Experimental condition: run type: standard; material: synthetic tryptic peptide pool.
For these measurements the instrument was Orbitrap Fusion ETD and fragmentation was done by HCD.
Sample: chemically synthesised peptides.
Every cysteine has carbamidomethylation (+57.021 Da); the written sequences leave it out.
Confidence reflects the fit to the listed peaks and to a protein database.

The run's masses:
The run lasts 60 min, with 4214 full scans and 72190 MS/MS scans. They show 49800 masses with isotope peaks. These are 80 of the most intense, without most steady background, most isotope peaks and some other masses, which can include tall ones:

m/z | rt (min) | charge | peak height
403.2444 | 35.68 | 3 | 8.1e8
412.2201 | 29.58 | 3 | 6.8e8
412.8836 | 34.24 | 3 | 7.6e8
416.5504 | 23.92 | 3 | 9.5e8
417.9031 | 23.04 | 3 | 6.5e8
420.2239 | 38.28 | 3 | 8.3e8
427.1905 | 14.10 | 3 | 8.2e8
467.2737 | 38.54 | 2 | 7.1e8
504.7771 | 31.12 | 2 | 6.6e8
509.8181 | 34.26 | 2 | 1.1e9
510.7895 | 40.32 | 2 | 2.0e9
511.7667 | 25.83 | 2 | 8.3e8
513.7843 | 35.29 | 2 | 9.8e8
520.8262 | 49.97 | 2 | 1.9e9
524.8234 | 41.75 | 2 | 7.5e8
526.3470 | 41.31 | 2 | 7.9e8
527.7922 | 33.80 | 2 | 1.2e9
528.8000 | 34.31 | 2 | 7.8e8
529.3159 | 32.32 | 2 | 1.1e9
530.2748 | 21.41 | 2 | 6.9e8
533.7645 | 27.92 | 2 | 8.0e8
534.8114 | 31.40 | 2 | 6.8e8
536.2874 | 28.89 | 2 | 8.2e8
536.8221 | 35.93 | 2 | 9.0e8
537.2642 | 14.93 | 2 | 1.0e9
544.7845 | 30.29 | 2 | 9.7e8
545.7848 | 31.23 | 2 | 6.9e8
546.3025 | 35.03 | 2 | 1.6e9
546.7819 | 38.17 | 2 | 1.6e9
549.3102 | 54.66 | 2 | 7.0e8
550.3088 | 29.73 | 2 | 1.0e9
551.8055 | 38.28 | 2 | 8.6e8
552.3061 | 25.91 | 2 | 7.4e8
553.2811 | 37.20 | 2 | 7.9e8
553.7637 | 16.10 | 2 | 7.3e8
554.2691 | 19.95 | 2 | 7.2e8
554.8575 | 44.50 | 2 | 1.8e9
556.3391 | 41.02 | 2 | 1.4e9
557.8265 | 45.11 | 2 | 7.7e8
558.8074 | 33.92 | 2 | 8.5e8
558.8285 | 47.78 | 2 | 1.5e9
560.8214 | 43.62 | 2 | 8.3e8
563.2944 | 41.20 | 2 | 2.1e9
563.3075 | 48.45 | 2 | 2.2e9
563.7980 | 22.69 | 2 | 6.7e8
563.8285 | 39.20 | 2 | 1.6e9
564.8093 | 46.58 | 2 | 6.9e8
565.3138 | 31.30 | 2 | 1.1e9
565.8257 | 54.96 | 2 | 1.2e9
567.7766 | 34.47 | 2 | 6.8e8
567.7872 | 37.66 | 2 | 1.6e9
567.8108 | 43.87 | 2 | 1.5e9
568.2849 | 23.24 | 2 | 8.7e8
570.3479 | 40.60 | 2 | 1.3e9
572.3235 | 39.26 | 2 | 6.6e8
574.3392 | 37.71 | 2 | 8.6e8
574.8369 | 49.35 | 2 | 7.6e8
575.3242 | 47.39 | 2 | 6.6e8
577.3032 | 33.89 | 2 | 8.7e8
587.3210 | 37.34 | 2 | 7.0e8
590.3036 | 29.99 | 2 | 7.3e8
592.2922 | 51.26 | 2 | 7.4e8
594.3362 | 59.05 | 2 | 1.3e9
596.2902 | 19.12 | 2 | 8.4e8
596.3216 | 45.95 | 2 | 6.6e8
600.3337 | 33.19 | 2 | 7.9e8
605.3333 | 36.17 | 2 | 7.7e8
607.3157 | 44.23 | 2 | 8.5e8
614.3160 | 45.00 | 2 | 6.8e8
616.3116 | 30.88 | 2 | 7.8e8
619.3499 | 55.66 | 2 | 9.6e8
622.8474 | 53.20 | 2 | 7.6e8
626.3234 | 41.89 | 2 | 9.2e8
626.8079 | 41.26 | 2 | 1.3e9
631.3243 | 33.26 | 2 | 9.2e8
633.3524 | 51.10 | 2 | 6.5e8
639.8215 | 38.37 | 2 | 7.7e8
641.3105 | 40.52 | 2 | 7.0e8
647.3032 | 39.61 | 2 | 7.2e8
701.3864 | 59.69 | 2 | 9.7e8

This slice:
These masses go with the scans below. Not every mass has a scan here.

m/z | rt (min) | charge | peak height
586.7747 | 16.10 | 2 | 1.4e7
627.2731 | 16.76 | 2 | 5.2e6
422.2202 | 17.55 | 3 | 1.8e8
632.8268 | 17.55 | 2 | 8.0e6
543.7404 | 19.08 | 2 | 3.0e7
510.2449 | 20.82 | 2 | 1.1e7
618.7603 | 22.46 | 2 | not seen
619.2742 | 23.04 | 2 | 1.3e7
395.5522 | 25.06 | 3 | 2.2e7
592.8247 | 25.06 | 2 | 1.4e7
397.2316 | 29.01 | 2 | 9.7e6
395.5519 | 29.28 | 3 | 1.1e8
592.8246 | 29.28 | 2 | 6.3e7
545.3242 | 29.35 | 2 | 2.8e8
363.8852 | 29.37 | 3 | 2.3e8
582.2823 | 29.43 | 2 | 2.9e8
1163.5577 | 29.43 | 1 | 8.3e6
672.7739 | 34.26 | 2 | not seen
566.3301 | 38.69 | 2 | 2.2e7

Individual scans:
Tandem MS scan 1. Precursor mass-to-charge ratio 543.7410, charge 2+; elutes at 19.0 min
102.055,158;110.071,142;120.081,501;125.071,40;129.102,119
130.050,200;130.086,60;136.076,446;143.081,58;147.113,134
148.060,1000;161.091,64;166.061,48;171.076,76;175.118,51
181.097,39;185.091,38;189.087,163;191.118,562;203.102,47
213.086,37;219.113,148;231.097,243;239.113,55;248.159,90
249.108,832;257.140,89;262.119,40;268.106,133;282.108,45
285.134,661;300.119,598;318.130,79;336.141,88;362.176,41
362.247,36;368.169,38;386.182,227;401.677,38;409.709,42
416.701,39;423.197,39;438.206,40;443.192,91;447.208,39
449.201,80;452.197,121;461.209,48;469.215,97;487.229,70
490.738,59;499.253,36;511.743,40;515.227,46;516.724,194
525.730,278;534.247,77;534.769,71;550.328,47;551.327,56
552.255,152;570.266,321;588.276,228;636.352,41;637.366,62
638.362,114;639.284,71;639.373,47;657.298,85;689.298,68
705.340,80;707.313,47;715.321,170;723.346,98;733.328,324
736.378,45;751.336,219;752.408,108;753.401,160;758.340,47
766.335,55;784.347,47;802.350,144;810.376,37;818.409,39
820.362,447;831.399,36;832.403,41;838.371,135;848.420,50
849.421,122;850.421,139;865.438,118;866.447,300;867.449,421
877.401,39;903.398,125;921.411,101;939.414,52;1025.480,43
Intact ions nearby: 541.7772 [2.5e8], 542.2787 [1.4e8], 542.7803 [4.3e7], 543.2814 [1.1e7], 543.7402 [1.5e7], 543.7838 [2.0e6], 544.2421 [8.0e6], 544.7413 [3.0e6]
Best hit: FHTTTYSTE, probability 99%
Annotated peaks:
mz,ion
148.06,y(1)
249.11,y(2)
336.14,y(3)
802.35,y(7)
285.13,b(2)
386.18,b(3)
487.23,b(4)
588.28,b(5)
751.34,b(6)
838.37,b(7)
939.41,b(8)
130.05,y(1)-H2O
231.10,y(2)-H2O
318.13,y(3)-H2O
368.17,b(3)-H2O
469.22,b(4)-H2O
570.27,b(5)-H2O
733.33,b(6)-H2O
820.36,b(7)-H2O
921.41,b(8)-H2O
461.21,b(8)-H2O 2+
257.14,a(2)
723.35,a(6)
810.38,a(7)
161.09,int. ST-CO
171.08,int. ST-H2O
185.09,int. TT-H2O
189.09,int. ST
203.10,int. TT
239.11,int. HT
102.06,immonium E
110.07,immonium H
120.08,immonium F
136.08,immonium Y

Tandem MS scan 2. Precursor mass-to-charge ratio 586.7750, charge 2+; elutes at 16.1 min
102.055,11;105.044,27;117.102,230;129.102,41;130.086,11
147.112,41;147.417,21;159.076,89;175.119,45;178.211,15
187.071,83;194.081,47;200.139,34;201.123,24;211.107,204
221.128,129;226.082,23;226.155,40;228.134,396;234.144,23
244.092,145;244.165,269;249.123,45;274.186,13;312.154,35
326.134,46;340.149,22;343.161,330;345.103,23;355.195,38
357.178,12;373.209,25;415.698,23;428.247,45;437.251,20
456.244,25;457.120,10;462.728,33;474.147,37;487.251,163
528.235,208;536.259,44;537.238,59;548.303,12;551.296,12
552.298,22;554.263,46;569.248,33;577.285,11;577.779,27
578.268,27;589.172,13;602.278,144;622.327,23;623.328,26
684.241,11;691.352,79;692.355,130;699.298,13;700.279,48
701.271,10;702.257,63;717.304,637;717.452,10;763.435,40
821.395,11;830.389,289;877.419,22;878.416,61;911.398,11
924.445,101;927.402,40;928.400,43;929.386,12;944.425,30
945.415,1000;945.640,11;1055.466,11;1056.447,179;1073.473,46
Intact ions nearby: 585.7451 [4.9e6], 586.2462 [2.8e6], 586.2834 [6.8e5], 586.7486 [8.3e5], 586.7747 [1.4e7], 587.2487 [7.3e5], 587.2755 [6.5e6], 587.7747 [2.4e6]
Best hit: VQDIN[Deamidated]DNEPK, probability 98%
Annotated peaks:
mz,ion
147.11,y(1)
244.17,y(2)
373.21,y(3)
487.25,y(4)
602.28,y(5)
717.30,y(6)
830.39,y(7)
415.70,y(7) 2+
945.42,y(8)
1073.47,y(9)
537.24,y(9) 2+
228.13,b(2)
343.16,b(3)
456.24,b(4)
929.39,b(8)
129.10,y(1)-H2O
130.09,y(1)-NH3
226.16,y(2)-H2O
355.20,y(3)-H2O
699.30,y(6)-H2O
700.28,y(6)-NH3
927.40,y(8)-H2O
1055.47,y(9)-H2O
1056.45,y(9)-NH3
528.24,y(9)-H2O 2+
211.11,b(2)-NH3
326.13,b(3)-NH3
200.14,a(2)
428.25,a(4)
244.09,int. QD
345.10,int. N[Deamidated]DN
357.18,int. QDI
474.15,int. N[Deamidated]DNE
102.06,immonium E
701.27,y(6)-NH3 iso1
928.40,y(8)-H2O iso1

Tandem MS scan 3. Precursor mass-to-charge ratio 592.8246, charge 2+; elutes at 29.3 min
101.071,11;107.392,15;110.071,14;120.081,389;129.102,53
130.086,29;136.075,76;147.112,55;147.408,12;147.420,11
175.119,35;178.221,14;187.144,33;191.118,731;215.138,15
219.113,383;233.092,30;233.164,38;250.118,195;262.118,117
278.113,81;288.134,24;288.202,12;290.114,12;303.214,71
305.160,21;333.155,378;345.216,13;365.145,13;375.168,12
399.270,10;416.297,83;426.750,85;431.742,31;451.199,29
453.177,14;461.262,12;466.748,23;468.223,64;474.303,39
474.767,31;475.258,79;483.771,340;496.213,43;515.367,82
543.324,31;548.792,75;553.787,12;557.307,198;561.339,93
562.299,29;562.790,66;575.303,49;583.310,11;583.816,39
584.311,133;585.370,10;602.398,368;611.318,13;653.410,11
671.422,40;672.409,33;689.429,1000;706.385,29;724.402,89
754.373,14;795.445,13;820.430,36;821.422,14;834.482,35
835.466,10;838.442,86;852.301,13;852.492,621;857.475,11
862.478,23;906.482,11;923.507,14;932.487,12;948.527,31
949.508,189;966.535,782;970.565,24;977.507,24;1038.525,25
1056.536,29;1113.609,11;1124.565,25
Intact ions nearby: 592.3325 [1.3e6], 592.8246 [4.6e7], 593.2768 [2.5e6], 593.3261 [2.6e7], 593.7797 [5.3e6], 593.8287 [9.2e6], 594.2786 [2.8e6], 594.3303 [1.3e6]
Best hit: AFNYSSVLRK, probability 99%
Annotated peaks:
mz,ion
147.11,y(1)
303.21,y(2)
416.30,y(3)
515.37,y(4)
602.40,y(5)
689.43,y(6)
345.22,y(6) 2+
852.49,y(7)
426.75,y(7) 2+
966.54,y(8)
483.77,y(8) 2+
1113.61,y(9)
557.31,y(9) 2+
219.11,b(2)
333.16,b(3)
496.21,b(4)
1038.53,b(9)
129.10,y(1)-H2O
130.09,y(1)-NH3
399.27,y(3)-NH3
585.37,y(5)-NH3
671.42,y(6)-H2O
672.41,y(6)-NH3
834.48,y(7)-H2O
835.47,y(7)-NH3
948.53,y(8)-H2O
949.51,y(8)-NH3
474.77,y(8)-H2O 2+
475.26,y(8)-NH3 2+
548.79,y(9)-NH3 2+
191.12,a(2)
305.16,a(3)
468.22,a(4)
583.82,parent-H2O 2+
584.31,parent-NH3 2+
250.12,int. NY-CO
262.12,int. FN
278.11,int. NY
365.15,int. NYS
120.08,immonium F
136.08,immonium Y

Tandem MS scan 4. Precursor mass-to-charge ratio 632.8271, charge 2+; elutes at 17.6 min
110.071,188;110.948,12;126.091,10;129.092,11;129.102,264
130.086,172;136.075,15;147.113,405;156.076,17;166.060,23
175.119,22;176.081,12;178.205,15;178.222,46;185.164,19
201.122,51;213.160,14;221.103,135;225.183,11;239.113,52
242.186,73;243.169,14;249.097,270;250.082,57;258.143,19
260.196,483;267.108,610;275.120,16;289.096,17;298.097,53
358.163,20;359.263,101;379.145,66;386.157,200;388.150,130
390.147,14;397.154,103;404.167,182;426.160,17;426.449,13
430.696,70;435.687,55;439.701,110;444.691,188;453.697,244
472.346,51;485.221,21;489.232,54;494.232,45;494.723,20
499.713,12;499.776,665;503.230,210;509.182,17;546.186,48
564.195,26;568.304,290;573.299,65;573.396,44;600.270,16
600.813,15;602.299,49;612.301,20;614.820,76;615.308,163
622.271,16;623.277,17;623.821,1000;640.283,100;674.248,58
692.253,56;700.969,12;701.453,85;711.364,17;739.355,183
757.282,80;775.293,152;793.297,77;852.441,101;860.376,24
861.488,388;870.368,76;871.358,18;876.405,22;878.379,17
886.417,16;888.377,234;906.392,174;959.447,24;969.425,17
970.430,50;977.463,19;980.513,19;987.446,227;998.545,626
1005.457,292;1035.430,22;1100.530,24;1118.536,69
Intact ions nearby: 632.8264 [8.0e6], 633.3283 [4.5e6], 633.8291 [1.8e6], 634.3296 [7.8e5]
Best hit: EHHCQTLVLK, probability 99%
Annotated peaks:
mz,ion
147.11,y(1)
260.20,y(2)
359.26,y(3)
472.35,y(4)
573.40,y(5)
701.45,y(6)
861.49,y(7)
998.55,y(8)
499.78,y(8) 2+
568.30,y(9) 2+
267.11,b(2)
404.17,b(3)
564.20,b(4)
692.25,b(5)
793.30,b(6)
397.15,b(6) 2+
906.39,b(7)
453.70,b(7) 2+
1005.46,b(8)
503.23,b(8) 2+
1118.54,b(9)
129.10,y(1)-H2O
130.09,y(1)-NH3
242.19,y(2)-H2O
243.17,y(2)-NH3
249.10,b(2)-H2O
386.16,b(3)-H2O
546.19,b(4)-H2O
674.25,b(5)-H2O
775.29,b(6)-H2O
388.15,b(6)-H2O 2+
888.38,b(7)-H2O
444.69,b(7)-H2O 2+
987.45,b(8)-H2O
494.23,b(8)-H2O 2+
494.72,b(8)-NH3 2+
1100.53,b(9)-H2O
239.11,a(2)
878.38,a(7)
977.46,a(8)
623.82,parent-H2O 2+
185.16,int. LV-CO
213.16,int. LV
275.12,int. HH
289.10,int. CQ
298.10,int. HC
390.15,int. CQT
426.16,int. HCQ
110.07,immonium H

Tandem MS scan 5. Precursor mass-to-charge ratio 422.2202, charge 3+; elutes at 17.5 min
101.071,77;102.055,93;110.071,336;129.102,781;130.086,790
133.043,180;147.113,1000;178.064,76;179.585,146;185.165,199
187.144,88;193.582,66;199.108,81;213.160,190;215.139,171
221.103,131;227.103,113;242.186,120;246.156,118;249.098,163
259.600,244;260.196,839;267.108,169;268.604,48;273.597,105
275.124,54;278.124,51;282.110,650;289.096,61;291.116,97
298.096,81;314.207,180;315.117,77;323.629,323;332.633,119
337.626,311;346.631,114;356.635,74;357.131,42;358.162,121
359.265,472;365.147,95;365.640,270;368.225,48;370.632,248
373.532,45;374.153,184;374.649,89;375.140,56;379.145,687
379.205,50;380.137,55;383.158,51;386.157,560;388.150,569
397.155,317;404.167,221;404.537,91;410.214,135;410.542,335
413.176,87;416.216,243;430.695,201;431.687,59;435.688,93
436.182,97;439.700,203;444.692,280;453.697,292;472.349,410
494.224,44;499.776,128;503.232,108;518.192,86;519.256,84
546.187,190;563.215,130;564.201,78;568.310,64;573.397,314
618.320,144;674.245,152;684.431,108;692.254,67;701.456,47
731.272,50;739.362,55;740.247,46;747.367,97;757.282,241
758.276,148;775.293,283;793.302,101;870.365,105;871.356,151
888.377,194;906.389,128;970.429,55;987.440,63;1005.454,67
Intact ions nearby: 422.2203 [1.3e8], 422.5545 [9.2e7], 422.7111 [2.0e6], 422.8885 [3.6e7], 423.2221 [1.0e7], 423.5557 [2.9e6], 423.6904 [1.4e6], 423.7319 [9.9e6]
The same neutral mass as scan 4, in a different charge state and at about the same time. The peaks in common include that scan's y(1), y(2), y(3), y(4), y(5), y(6), y(8) 2+ and y(9) 2+.
Best hit: EHHCQTLVLK, probability 99%
Annotated peaks:
mz,ion
147.11,y(1)
260.20,y(2)
359.27,y(3)
472.35,y(4)
573.40,y(5)
701.46,y(6)
499.78,y(8) 2+
568.31,y(9) 2+
379.21,y(9) 3+
267.11,b(2)
404.17,b(3)
564.20,b(4)
692.25,b(5)
346.63,b(5) 2+
793.30,b(6)
397.16,b(6) 2+
906.39,b(7)
453.70,b(7) 2+
1005.45,b(8)
503.23,b(8) 2+
129.10,y(1)-H2O
130.09,y(1)-NH3
242.19,y(2)-H2O
684.43,y(6)-NH3
249.10,b(2)-H2O
386.16,b(3)-H2O
193.58,b(3)-H2O 2+
546.19,b(4)-H2O
273.60,b(4)-H2O 2+
674.25,b(5)-H2O
337.63,b(5)-H2O 2+
775.29,b(6)-H2O
388.15,b(6)-H2O 2+
888.38,b(7)-H2O
444.69,b(7)-H2O 2+
987.44,b(8)-H2O
494.22,b(8)-H2O 2+
102.06,a(1)
416.22,parent-H2O 3+
185.17,int. LV-CO
187.14,int. TL-CO
213.16,int. LV
215.14,int. TL
275.12,int. HH
289.10,int. CQ
298.10,int. HC
314.21,int. TLV
563.22,int. HHCQ
101.07,immonium Q
110.07,immonium H
133.04,immonium C(cam)

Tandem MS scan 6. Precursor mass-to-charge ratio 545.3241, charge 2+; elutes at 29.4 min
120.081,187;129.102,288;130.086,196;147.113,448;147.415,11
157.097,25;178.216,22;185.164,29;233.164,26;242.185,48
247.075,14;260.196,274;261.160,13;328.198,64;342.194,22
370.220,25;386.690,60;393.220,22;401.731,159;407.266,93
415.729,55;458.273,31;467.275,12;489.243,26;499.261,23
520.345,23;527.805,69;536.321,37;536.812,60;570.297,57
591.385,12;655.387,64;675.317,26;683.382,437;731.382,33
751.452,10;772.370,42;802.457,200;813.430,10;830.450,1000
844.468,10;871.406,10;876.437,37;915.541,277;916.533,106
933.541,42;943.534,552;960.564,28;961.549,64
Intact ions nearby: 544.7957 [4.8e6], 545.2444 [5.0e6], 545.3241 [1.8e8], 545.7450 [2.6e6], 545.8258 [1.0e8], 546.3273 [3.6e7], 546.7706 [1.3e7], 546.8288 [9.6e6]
Best hit: GVGREALFLK, probability 99%
Annotated peaks:
mz,ion
147.11,y(1)
260.20,y(2)
407.27,y(3)
520.35,y(4)
591.39,y(5)
933.54,y(8)
467.28,y(8) 2+
157.10,b(2)
370.22,b(4)
499.26,b(5)
570.30,b(6)
683.38,b(7)
342.19,b(7) 2+
830.45,b(8)
415.73,b(8) 2+
943.53,b(9)
130.09,y(1)-NH3
242.19,y(2)-H2O
915.54,y(8)-H2O
458.27,y(8)-H2O 2+
813.43,b(8)-NH3
129.10,a(2)
655.39,a(7)
802.46,a(8)
536.32,parent-H2O 2+
536.81,parent-NH3 2+
233.16,int. LF-CO
261.16,int. LF
120.08,immonium F
916.53,y(8)-H2O iso1

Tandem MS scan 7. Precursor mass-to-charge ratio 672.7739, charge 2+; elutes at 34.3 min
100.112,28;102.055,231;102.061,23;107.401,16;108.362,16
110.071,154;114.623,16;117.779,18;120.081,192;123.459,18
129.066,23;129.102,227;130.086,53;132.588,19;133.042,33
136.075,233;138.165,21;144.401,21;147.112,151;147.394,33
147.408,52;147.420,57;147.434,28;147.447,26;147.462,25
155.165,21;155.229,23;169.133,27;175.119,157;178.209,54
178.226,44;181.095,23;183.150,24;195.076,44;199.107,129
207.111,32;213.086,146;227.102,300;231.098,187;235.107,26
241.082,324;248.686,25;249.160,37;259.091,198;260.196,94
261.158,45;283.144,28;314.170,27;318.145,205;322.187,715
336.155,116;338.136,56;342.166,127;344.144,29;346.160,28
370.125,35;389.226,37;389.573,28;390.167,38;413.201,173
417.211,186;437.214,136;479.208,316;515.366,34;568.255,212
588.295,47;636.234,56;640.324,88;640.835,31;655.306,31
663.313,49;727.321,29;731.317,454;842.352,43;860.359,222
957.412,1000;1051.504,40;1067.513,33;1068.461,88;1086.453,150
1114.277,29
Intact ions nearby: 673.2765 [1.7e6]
Best hit: EEEPEYMDFR, probability 99%
Annotated peaks:
mz,ion
175.12,y(1)
322.19,y(2)
437.21,y(3)
568.26,y(4)
731.32,y(5)
860.36,y(6)
957.41,y(7)
479.21,y(7) 2+
1086.45,y(8)
259.09,b(2)
842.35,y(6)-H2O
241.08,b(2)-H2O
370.13,b(3)-H2O
102.06,a(1)
231.10,a(2)
199.11,int. EP-CO
227.10,int. EP
390.17,int. PEY
636.23,int. PEYMD
120.08,immonium F
136.08,immonium Y

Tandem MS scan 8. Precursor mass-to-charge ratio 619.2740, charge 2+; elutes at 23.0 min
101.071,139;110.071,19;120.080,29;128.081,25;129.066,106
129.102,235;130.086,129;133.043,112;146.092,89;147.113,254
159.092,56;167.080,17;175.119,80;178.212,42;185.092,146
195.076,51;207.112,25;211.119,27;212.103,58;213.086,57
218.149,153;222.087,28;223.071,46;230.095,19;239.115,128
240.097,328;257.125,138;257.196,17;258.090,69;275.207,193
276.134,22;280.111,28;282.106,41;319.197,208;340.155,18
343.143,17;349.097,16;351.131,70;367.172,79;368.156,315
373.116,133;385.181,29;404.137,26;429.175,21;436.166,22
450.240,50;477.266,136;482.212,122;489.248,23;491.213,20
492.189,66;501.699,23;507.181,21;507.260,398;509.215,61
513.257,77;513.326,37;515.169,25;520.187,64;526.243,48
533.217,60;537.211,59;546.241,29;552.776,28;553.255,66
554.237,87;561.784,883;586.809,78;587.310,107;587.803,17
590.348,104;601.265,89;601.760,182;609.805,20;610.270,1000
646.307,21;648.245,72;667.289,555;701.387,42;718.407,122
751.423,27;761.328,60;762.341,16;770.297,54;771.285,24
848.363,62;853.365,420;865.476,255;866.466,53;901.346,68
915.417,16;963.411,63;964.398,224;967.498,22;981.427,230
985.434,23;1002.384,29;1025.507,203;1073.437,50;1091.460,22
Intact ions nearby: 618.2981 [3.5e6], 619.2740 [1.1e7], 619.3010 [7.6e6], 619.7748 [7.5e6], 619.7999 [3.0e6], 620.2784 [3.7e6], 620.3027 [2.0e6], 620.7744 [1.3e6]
Best hit: QQQWCGMTAK, probability 99%
Annotated peaks:
mz,ion
147.11,y(1)
218.15,y(2)
319.20,y(3)
450.24,y(4)
507.26,y(5)
667.29,y(6)
853.37,y(7)
981.43,y(8)
491.21,y(8) 2+
257.13,b(2)
385.18,b(3)
129.10,y(1)-H2O
130.09,y(1)-NH3
489.25,y(5)-H2O
963.41,y(8)-H2O
964.40,y(8)-NH3
482.21,y(8)-H2O 2+
546.24,y(9)-H2O 2+
239.12,b(2)-H2O
240.10,b(2)-NH3
367.17,b(3)-H2O
368.16,b(3)-NH3
553.26,b(4)-H2O
554.24,b(4)-NH3
770.30,b(6)-H2O
771.29,b(6)-NH3
901.35,b(7)-H2O
1002.38,b(8)-H2O
1073.44,b(9)-H2O
101.07,a(1)
610.27,parent-H2O 2+
349.10,int. CGM
404.14,int. WCG
133.04,immonium C(cam)
159.09,immonium W

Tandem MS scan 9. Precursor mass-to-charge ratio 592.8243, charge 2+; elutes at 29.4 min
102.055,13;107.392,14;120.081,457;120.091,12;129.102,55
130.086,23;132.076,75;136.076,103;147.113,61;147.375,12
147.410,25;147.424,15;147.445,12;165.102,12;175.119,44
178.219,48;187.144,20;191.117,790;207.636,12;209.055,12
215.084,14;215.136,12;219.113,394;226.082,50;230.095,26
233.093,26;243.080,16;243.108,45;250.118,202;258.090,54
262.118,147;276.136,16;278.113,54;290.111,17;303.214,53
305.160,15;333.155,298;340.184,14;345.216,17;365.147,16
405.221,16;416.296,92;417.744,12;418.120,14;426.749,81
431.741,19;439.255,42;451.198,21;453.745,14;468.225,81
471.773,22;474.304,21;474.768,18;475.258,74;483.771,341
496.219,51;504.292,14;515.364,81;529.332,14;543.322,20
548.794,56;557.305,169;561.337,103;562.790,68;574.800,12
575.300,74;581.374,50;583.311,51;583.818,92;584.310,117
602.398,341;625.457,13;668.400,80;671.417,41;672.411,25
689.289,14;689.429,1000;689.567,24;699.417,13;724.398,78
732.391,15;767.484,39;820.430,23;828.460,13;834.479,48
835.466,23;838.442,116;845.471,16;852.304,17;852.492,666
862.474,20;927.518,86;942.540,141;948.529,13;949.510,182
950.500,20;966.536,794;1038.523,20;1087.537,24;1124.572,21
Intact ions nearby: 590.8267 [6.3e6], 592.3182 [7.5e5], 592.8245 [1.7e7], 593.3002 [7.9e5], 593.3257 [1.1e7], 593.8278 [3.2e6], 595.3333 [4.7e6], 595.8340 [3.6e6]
Same precursor as scan 3 and at about the same time. Recurring here: that scan's y(5), y(6), y(6) 2+, y(7), y(7) 2+, y(8), y(8) 2+ and y(9) 2+.
Best hit: AFNYSSVLRK, probability 99%
Annotated peaks:
mz,ion
147.11,y(1)
303.21,y(2)
416.30,y(3)
515.36,y(4)
602.40,y(5)
689.43,y(6)
345.22,y(6) 2+
852.49,y(7)
426.75,y(7) 2+
966.54,y(8)
483.77,y(8) 2+
557.31,y(9) 2+
219.11,b(2)
333.16,b(3)
496.22,b(4)
129.10,y(1)-H2O
130.09,y(1)-NH3
671.42,y(6)-H2O
834.48,y(7)-H2O
835.47,y(7)-NH3
417.74,y(7)-H2O 2+
948.53,y(8)-H2O
949.51,y(8)-NH3
474.77,y(8)-H2O 2+
475.26,y(8)-NH3 2+
548.79,y(9)-NH3 2+
191.12,a(2)
305.16,a(3)
468.23,a(4)
583.82,parent-H2O 2+
584.31,parent-NH3 2+
250.12,int. NY-CO
262.12,int. FN
278.11,int. NY
365.15,int. NYS
120.08,immonium F
136.08,immonium Y
672.41,y(6)-H2O iso1
950.50,y(8)-NH3 iso1

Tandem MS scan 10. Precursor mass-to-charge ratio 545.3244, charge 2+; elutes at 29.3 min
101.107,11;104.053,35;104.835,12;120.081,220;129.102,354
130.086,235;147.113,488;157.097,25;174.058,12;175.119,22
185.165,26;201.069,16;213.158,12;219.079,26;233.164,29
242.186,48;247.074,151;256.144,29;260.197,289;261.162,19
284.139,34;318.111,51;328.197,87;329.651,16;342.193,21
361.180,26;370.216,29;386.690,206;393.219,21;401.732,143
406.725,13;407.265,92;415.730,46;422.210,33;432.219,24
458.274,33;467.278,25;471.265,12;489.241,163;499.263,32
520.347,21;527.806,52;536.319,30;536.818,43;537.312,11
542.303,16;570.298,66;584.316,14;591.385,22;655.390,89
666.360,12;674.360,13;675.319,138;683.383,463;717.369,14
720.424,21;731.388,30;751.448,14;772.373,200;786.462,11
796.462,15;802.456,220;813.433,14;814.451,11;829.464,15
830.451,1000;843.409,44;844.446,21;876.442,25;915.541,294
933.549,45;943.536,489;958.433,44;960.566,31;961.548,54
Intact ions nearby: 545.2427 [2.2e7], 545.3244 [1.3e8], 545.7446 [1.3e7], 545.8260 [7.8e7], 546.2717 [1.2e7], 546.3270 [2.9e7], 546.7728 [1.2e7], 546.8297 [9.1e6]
The same precursor as scan 6 and at about the same time. Recurring here: scan 6's b(9), y(1), y(2), y(3), y(4), y(5), y(8) and y(8) 2+.
Best hit: GVGREALFLK, probability 99%
Annotated peaks:
mz,ion
147.11,y(1)
260.20,y(2)
407.27,y(3)
520.35,y(4)
591.39,y(5)
720.42,y(6)
933.55,y(8)
467.28,y(8) 2+
157.10,b(2)
370.22,b(4)
499.26,b(5)
570.30,b(6)
683.38,b(7)
342.19,b(7) 2+
830.45,b(8)
415.73,b(8) 2+
943.54,b(9)
130.09,y(1)-NH3
242.19,y(2)-H2O
915.54,y(8)-H2O
458.27,y(8)-H2O 2+
666.36,b(7)-NH3
406.73,b(8)-H2O 2+
129.10,a(2)
471.27,a(5)
542.30,a(6)
655.39,a(7)
802.46,a(8)
536.32,parent-H2O 2+
233.16,int. LF-CO
261.16,int. LF
101.11,immonium K
120.08,immonium F
Likely interfering peptide: MDAPWGAGER/2 at m/z 545.24, with y(1) 175.12, b(2) 247.07, b(3) 318.11, y(3) 361.18, y(4) 432.22, y(5) 489.24, y(6) 675.32, y(7) 772.37, y(8) 843.41, y(9) 958.43

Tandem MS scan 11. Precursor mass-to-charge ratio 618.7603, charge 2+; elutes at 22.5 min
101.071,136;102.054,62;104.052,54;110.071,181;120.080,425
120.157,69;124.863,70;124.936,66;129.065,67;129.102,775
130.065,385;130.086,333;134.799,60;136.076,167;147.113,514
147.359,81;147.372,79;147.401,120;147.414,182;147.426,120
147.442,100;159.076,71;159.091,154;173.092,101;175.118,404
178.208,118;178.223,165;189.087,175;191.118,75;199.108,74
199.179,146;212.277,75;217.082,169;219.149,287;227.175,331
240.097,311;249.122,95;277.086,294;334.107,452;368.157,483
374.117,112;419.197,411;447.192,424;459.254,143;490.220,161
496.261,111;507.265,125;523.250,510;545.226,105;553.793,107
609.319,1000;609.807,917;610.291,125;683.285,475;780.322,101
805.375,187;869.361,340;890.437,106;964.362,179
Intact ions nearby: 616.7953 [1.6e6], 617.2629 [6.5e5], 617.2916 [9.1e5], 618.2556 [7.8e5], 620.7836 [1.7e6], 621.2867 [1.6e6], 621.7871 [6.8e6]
Best hit: [Gln->pyro-Glu]-QQQWCGM[Oxidation]TAK, probability 99%
Annotated peaks:
mz,ion
147.11,y(1)
523.25,y(5)
683.29,y(6)
869.36,y(7)
240.10,b(2)
368.16,b(3)
129.10,y(1)-H2O
130.09,y(1)-NH3
459.25,y(5)-CH4SO
805.38,y(7)-CH4SO
101.07,immonium Q
104.05,immonium M
159.09,immonium W

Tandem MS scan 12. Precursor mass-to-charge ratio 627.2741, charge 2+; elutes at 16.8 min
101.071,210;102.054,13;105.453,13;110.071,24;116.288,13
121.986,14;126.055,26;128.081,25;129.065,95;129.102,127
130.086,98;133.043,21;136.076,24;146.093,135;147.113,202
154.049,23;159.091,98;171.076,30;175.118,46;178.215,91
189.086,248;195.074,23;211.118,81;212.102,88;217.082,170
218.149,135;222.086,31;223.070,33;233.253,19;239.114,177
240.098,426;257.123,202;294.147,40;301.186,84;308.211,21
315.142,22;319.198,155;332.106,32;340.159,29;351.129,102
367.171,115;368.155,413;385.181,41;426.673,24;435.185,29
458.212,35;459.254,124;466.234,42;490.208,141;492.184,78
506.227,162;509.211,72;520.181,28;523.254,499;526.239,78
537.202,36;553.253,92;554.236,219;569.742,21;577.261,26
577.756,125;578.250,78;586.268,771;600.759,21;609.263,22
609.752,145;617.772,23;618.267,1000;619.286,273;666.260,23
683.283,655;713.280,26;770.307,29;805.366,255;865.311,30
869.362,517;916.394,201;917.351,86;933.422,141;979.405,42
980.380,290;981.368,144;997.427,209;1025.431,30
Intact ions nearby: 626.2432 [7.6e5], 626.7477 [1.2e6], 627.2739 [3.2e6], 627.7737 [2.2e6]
Compared with scan 8, the neutral mass is about 16.00 Da heavier. Recurring here: scan 8's b(2), b(3), y(1), y(2) and y(3). Shifted by that mass: scan 8's y(4) to 466.23, y(5) to 523.25, y(6) to 683.28, y(7) to 869.36, y(8) to 997.43.
Best hit: QQQWCGM[Oxidation]TAK, probability 99%
Annotated peaks:
mz,ion
147.11,y(1)
218.15,y(2)
319.20,y(3)
466.23,y(4)
523.25,y(5)
683.28,y(6)
869.36,y(7)
435.19,y(7) 2+
997.43,y(8)
257.12,b(2)
385.18,b(3)
129.10,y(1)-H2O
130.09,y(1)-NH3
301.19,y(3)-H2O
459.25,y(5)-CH4SO
506.23,y(5)-NH3
619.29,y(6)-CH4SO
666.26,y(6)-NH3
805.37,y(7)-CH4SO
426.67,y(7)-NH3 2+
933.42,y(8)-CH4SO
979.41,y(8)-H2O
490.21,y(8)-H2O 2+
239.11,b(2)-H2O
240.10,b(2)-NH3
367.17,b(3)-H2O
368.16,b(3)-NH3
553.25,b(4)-H2O
554.24,b(4)-NH3
713.28,b(5)-H2O
770.31,b(6)-H2O
101.07,a(1)
618.27,parent-H2O 2+
315.14,int. QW
133.04,immonium C(cam)
159.09,immonium W

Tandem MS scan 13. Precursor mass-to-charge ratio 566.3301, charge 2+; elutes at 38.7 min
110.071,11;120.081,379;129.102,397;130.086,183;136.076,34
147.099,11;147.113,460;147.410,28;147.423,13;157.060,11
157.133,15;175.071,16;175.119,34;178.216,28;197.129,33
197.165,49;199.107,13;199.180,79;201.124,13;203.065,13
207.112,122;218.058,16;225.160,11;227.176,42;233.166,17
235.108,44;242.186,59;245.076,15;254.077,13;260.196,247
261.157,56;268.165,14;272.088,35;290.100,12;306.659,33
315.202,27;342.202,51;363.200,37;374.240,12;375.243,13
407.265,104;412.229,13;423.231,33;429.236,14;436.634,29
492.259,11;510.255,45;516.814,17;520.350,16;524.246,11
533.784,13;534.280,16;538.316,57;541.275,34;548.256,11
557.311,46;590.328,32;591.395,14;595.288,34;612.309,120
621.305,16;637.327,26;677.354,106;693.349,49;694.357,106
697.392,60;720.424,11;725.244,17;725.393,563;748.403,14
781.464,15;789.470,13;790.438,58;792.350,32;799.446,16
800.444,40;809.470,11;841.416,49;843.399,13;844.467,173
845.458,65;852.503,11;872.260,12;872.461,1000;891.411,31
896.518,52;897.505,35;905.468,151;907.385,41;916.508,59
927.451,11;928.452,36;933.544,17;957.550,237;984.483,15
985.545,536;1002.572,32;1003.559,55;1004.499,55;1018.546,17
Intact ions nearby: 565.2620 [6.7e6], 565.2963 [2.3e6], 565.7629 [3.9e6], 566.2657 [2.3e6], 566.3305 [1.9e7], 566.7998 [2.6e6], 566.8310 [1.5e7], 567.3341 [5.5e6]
Compared with scan 10, this peptide measures about 42.01 Da heavier. The peaks in common include scan 10's y(1), y(2), y(3), y(4), y(6) and y(8). Shifted by that mass: that scan's b(2) to 199.11, b(4) to 412.23, b(5) to 541.28, b(6) to 612.31, b(7) to 725.39.
Best hit: [Acetyl]-GVGREALFLK, probability 80%
Annotated peaks:
mz,ion
147.11,y(1)
260.20,y(2)
407.27,y(3)
520.35,y(4)
720.42,y(6)
933.54,y(8)
516.81,y(9) 2+
199.11,b(2)
412.23,b(4)
541.28,b(5)
612.31,b(6)
306.66,b(6) 2+
725.39,b(7)
363.20,b(7) 2+
872.46,b(8)
985.55,b(9)
129.10,y(1)-H2O
130.09,y(1)-NH3
242.19,y(2)-H2O
524.25,b(5)-NH3
595.29,b(6)-NH3
697.39,a(7)
844.47,a(8)
957.55,a(9)
233.17,int. LF-CO
261.16,int. LF
374.24,int. LFL
120.08,immonium F
845.46,a(8) iso1

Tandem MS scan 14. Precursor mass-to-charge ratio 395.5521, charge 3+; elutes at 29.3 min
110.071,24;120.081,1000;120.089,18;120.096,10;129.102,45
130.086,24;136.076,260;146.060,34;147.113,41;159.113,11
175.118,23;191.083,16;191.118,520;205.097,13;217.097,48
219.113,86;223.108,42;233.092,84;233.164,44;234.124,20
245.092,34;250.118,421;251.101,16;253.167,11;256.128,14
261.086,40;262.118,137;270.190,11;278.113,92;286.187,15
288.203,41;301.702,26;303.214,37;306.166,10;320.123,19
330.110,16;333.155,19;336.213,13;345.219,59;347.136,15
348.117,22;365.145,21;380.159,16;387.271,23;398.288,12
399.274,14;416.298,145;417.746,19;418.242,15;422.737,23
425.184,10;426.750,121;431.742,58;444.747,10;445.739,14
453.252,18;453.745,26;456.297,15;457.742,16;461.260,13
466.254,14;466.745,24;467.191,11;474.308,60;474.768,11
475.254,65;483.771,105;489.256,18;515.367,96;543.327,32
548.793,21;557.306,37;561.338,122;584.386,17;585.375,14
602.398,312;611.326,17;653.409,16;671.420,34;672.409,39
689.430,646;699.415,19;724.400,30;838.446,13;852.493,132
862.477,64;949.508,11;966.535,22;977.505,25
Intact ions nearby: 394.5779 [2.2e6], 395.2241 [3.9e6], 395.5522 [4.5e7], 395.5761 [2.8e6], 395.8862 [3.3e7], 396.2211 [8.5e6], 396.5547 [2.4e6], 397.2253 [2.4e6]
The same neutral mass as scan 3, at another charge and at about the same time. Recurring here: that scan's y(5), y(6), y(6) 2+, y(7), y(7) 2+, y(8), y(8) 2+ and y(9) 2+.
Best hit: AFNYSSVLRK, probability 99%
Annotated peaks:
mz,ion
147.11,y(1)
303.21,y(2)
416.30,y(3)
515.37,y(4)
602.40,y(5)
301.70,y(5) 2+
689.43,y(6)
345.22,y(6) 2+
852.49,y(7)
426.75,y(7) 2+
966.54,y(8)
483.77,y(8) 2+
557.31,y(9) 2+
219.11,b(2)
333.16,b(3)
129.10,y(1)-H2O
130.09,y(1)-NH3
286.19,y(2)-NH3
398.29,y(3)-H2O
399.27,y(3)-NH3
584.39,y(5)-H2O
585.38,y(5)-NH3
671.42,y(6)-H2O
672.41,y(6)-NH3
336.21,y(6)-H2O 2+
417.75,y(7)-H2O 2+
949.51,y(8)-NH3
474.77,y(8)-H2O 2+
475.25,y(8)-NH3 2+
548.79,y(9)-NH3 2+
191.12,a(2)
223.11,int. YS-CO
233.09,int. YS-H2O
234.12,int. FN-CO
250.12,int. NY-CO
251.10,int. YS
262.12,int. FN
270.19,int. LR
278.11,int. NY
347.14,int. NYS-H2O
365.15,int. NYS
425.18,int. FNY
456.30,int. SVLR
120.08,immonium F
136.08,immonium Y
418.24,y(7)-H2O 2+ iso1

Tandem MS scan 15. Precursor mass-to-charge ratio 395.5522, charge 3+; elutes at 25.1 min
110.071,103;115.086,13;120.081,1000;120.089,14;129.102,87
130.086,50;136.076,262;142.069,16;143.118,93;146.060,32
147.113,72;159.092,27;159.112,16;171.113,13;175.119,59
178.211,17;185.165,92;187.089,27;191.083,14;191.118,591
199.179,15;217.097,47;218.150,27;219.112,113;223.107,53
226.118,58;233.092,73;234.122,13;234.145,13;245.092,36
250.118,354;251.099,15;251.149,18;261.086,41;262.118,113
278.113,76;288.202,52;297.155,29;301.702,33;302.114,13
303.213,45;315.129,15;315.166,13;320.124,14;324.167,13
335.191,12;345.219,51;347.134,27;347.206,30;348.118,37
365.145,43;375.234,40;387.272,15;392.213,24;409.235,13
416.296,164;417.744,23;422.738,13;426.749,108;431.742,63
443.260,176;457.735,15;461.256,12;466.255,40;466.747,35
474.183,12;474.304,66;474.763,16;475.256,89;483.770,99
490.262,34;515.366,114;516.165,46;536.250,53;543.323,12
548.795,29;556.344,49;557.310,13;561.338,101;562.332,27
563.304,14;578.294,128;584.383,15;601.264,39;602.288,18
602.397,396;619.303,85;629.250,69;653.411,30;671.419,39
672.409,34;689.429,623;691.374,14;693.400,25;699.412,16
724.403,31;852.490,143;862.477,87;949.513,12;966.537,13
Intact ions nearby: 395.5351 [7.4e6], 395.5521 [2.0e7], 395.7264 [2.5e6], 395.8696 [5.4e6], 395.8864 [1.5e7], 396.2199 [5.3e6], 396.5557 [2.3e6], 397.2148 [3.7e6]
Same neutral mass as scan 3, in a different charge state, but 4 min earlier. Recurring here: that scan's y(5), y(6), y(6) 2+, y(7), y(7) 2+, y(8), y(8) 2+ and y(9) 2+.
Best hit: AFNYSSVLRK, probability 99%
Annotated peaks:
mz,ion
147.11,y(1)
303.21,y(2)
416.30,y(3)
515.37,y(4)
602.40,y(5)
301.70,y(5) 2+
689.43,y(6)
345.22,y(6) 2+
852.49,y(7)
426.75,y(7) 2+
966.54,y(8)
483.77,y(8) 2+
557.31,y(9) 2+
219.11,b(2)
129.10,y(1)-H2O
130.09,y(1)-NH3
584.38,y(5)-H2O
671.42,y(6)-H2O
672.41,y(6)-NH3
417.74,y(7)-H2O 2+
949.51,y(8)-NH3
474.76,y(8)-H2O 2+
475.26,y(8)-NH3 2+
548.80,y(9)-NH3 2+
191.12,a(2)
223.11,int. YS-CO
233.09,int. YS-H2O
234.12,int. FN-CO
250.12,int. NY-CO
251.10,int. YS
262.12,int. FN
278.11,int. NY
347.13,int. NYS-H2O
365.15,int. NYS
120.08,immonium F
136.08,immonium Y

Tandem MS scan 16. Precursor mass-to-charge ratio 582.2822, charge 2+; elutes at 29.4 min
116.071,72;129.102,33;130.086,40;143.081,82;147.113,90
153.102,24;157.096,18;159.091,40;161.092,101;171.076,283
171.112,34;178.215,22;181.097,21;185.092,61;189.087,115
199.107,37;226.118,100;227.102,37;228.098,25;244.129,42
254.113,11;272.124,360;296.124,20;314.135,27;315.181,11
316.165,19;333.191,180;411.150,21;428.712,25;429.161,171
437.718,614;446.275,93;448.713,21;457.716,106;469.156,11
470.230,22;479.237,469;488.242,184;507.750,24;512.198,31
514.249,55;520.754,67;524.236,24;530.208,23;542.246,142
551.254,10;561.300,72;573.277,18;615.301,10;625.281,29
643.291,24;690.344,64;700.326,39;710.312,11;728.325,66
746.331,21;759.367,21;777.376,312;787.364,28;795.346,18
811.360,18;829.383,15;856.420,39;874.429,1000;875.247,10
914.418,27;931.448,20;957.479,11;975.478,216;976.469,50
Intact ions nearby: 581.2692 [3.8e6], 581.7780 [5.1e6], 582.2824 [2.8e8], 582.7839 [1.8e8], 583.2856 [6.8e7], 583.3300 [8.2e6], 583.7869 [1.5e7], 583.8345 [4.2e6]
Best hit: STTPSEDIWK, probability 99%
Annotated peaks:
mz,ion
147.11,y(1)
333.19,y(2)
446.28,y(3)
561.30,y(4)
690.34,y(5)
777.38,y(6)
874.43,y(7)
437.72,y(7) 2+
975.48,y(8)
488.24,y(8) 2+
189.09,b(2)
129.10,y(1)-H2O
130.09,y(1)-NH3
315.18,y(2)-H2O
316.17,y(2)-NH3
759.37,y(6)-H2O
856.42,y(7)-H2O
428.71,y(7)-H2O 2+
479.24,y(8)-H2O 2+
171.08,b(2)-H2O
272.12,b(3)-H2O
161.09,a(2)
573.28,parent-H2O 2+
157.10,int. PS-CO
171.11,int. TP-CO
181.10,int. TP-H2O
185.09,int. PS
199.11,int. TP
296.12,int. PSE-H2O
314.14,int. PSE
429.16,int. PSED
542.25,int. PSEDI
728.33,int. PSEDIW
159.09,immonium W
976.47,y(8) iso1

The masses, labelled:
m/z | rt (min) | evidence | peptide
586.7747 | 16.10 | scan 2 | VQDIN[Deamidated]DNEPK
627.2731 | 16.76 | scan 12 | QQQWCGM[Oxidation]TAK
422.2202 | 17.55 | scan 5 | EHHCQTLVLK
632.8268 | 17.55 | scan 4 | EHHCQTLVLK
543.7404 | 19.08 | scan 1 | FHTTTYSTE
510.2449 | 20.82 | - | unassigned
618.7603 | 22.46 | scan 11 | [Gln->pyro-Glu]-QQQWCGM[Oxidation]TAK
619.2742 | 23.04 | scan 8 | QQQWCGMTAK
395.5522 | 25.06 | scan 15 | AFNYSSVLRK
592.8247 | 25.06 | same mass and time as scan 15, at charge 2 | AFNYSSVLRK
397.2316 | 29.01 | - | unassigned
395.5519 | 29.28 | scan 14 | AFNYSSVLRK
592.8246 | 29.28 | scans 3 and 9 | AFNYSSVLRK
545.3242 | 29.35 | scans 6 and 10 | GVGREALFLK
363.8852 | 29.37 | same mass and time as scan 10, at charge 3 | GVGREALFLK
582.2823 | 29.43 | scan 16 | STTPSEDIWK
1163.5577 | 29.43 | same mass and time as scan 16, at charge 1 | STTPSEDIWK
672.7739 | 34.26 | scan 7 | EEEPEYMDFR
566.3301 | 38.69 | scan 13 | [Acetyl]-GVGREALFLK (uncertain)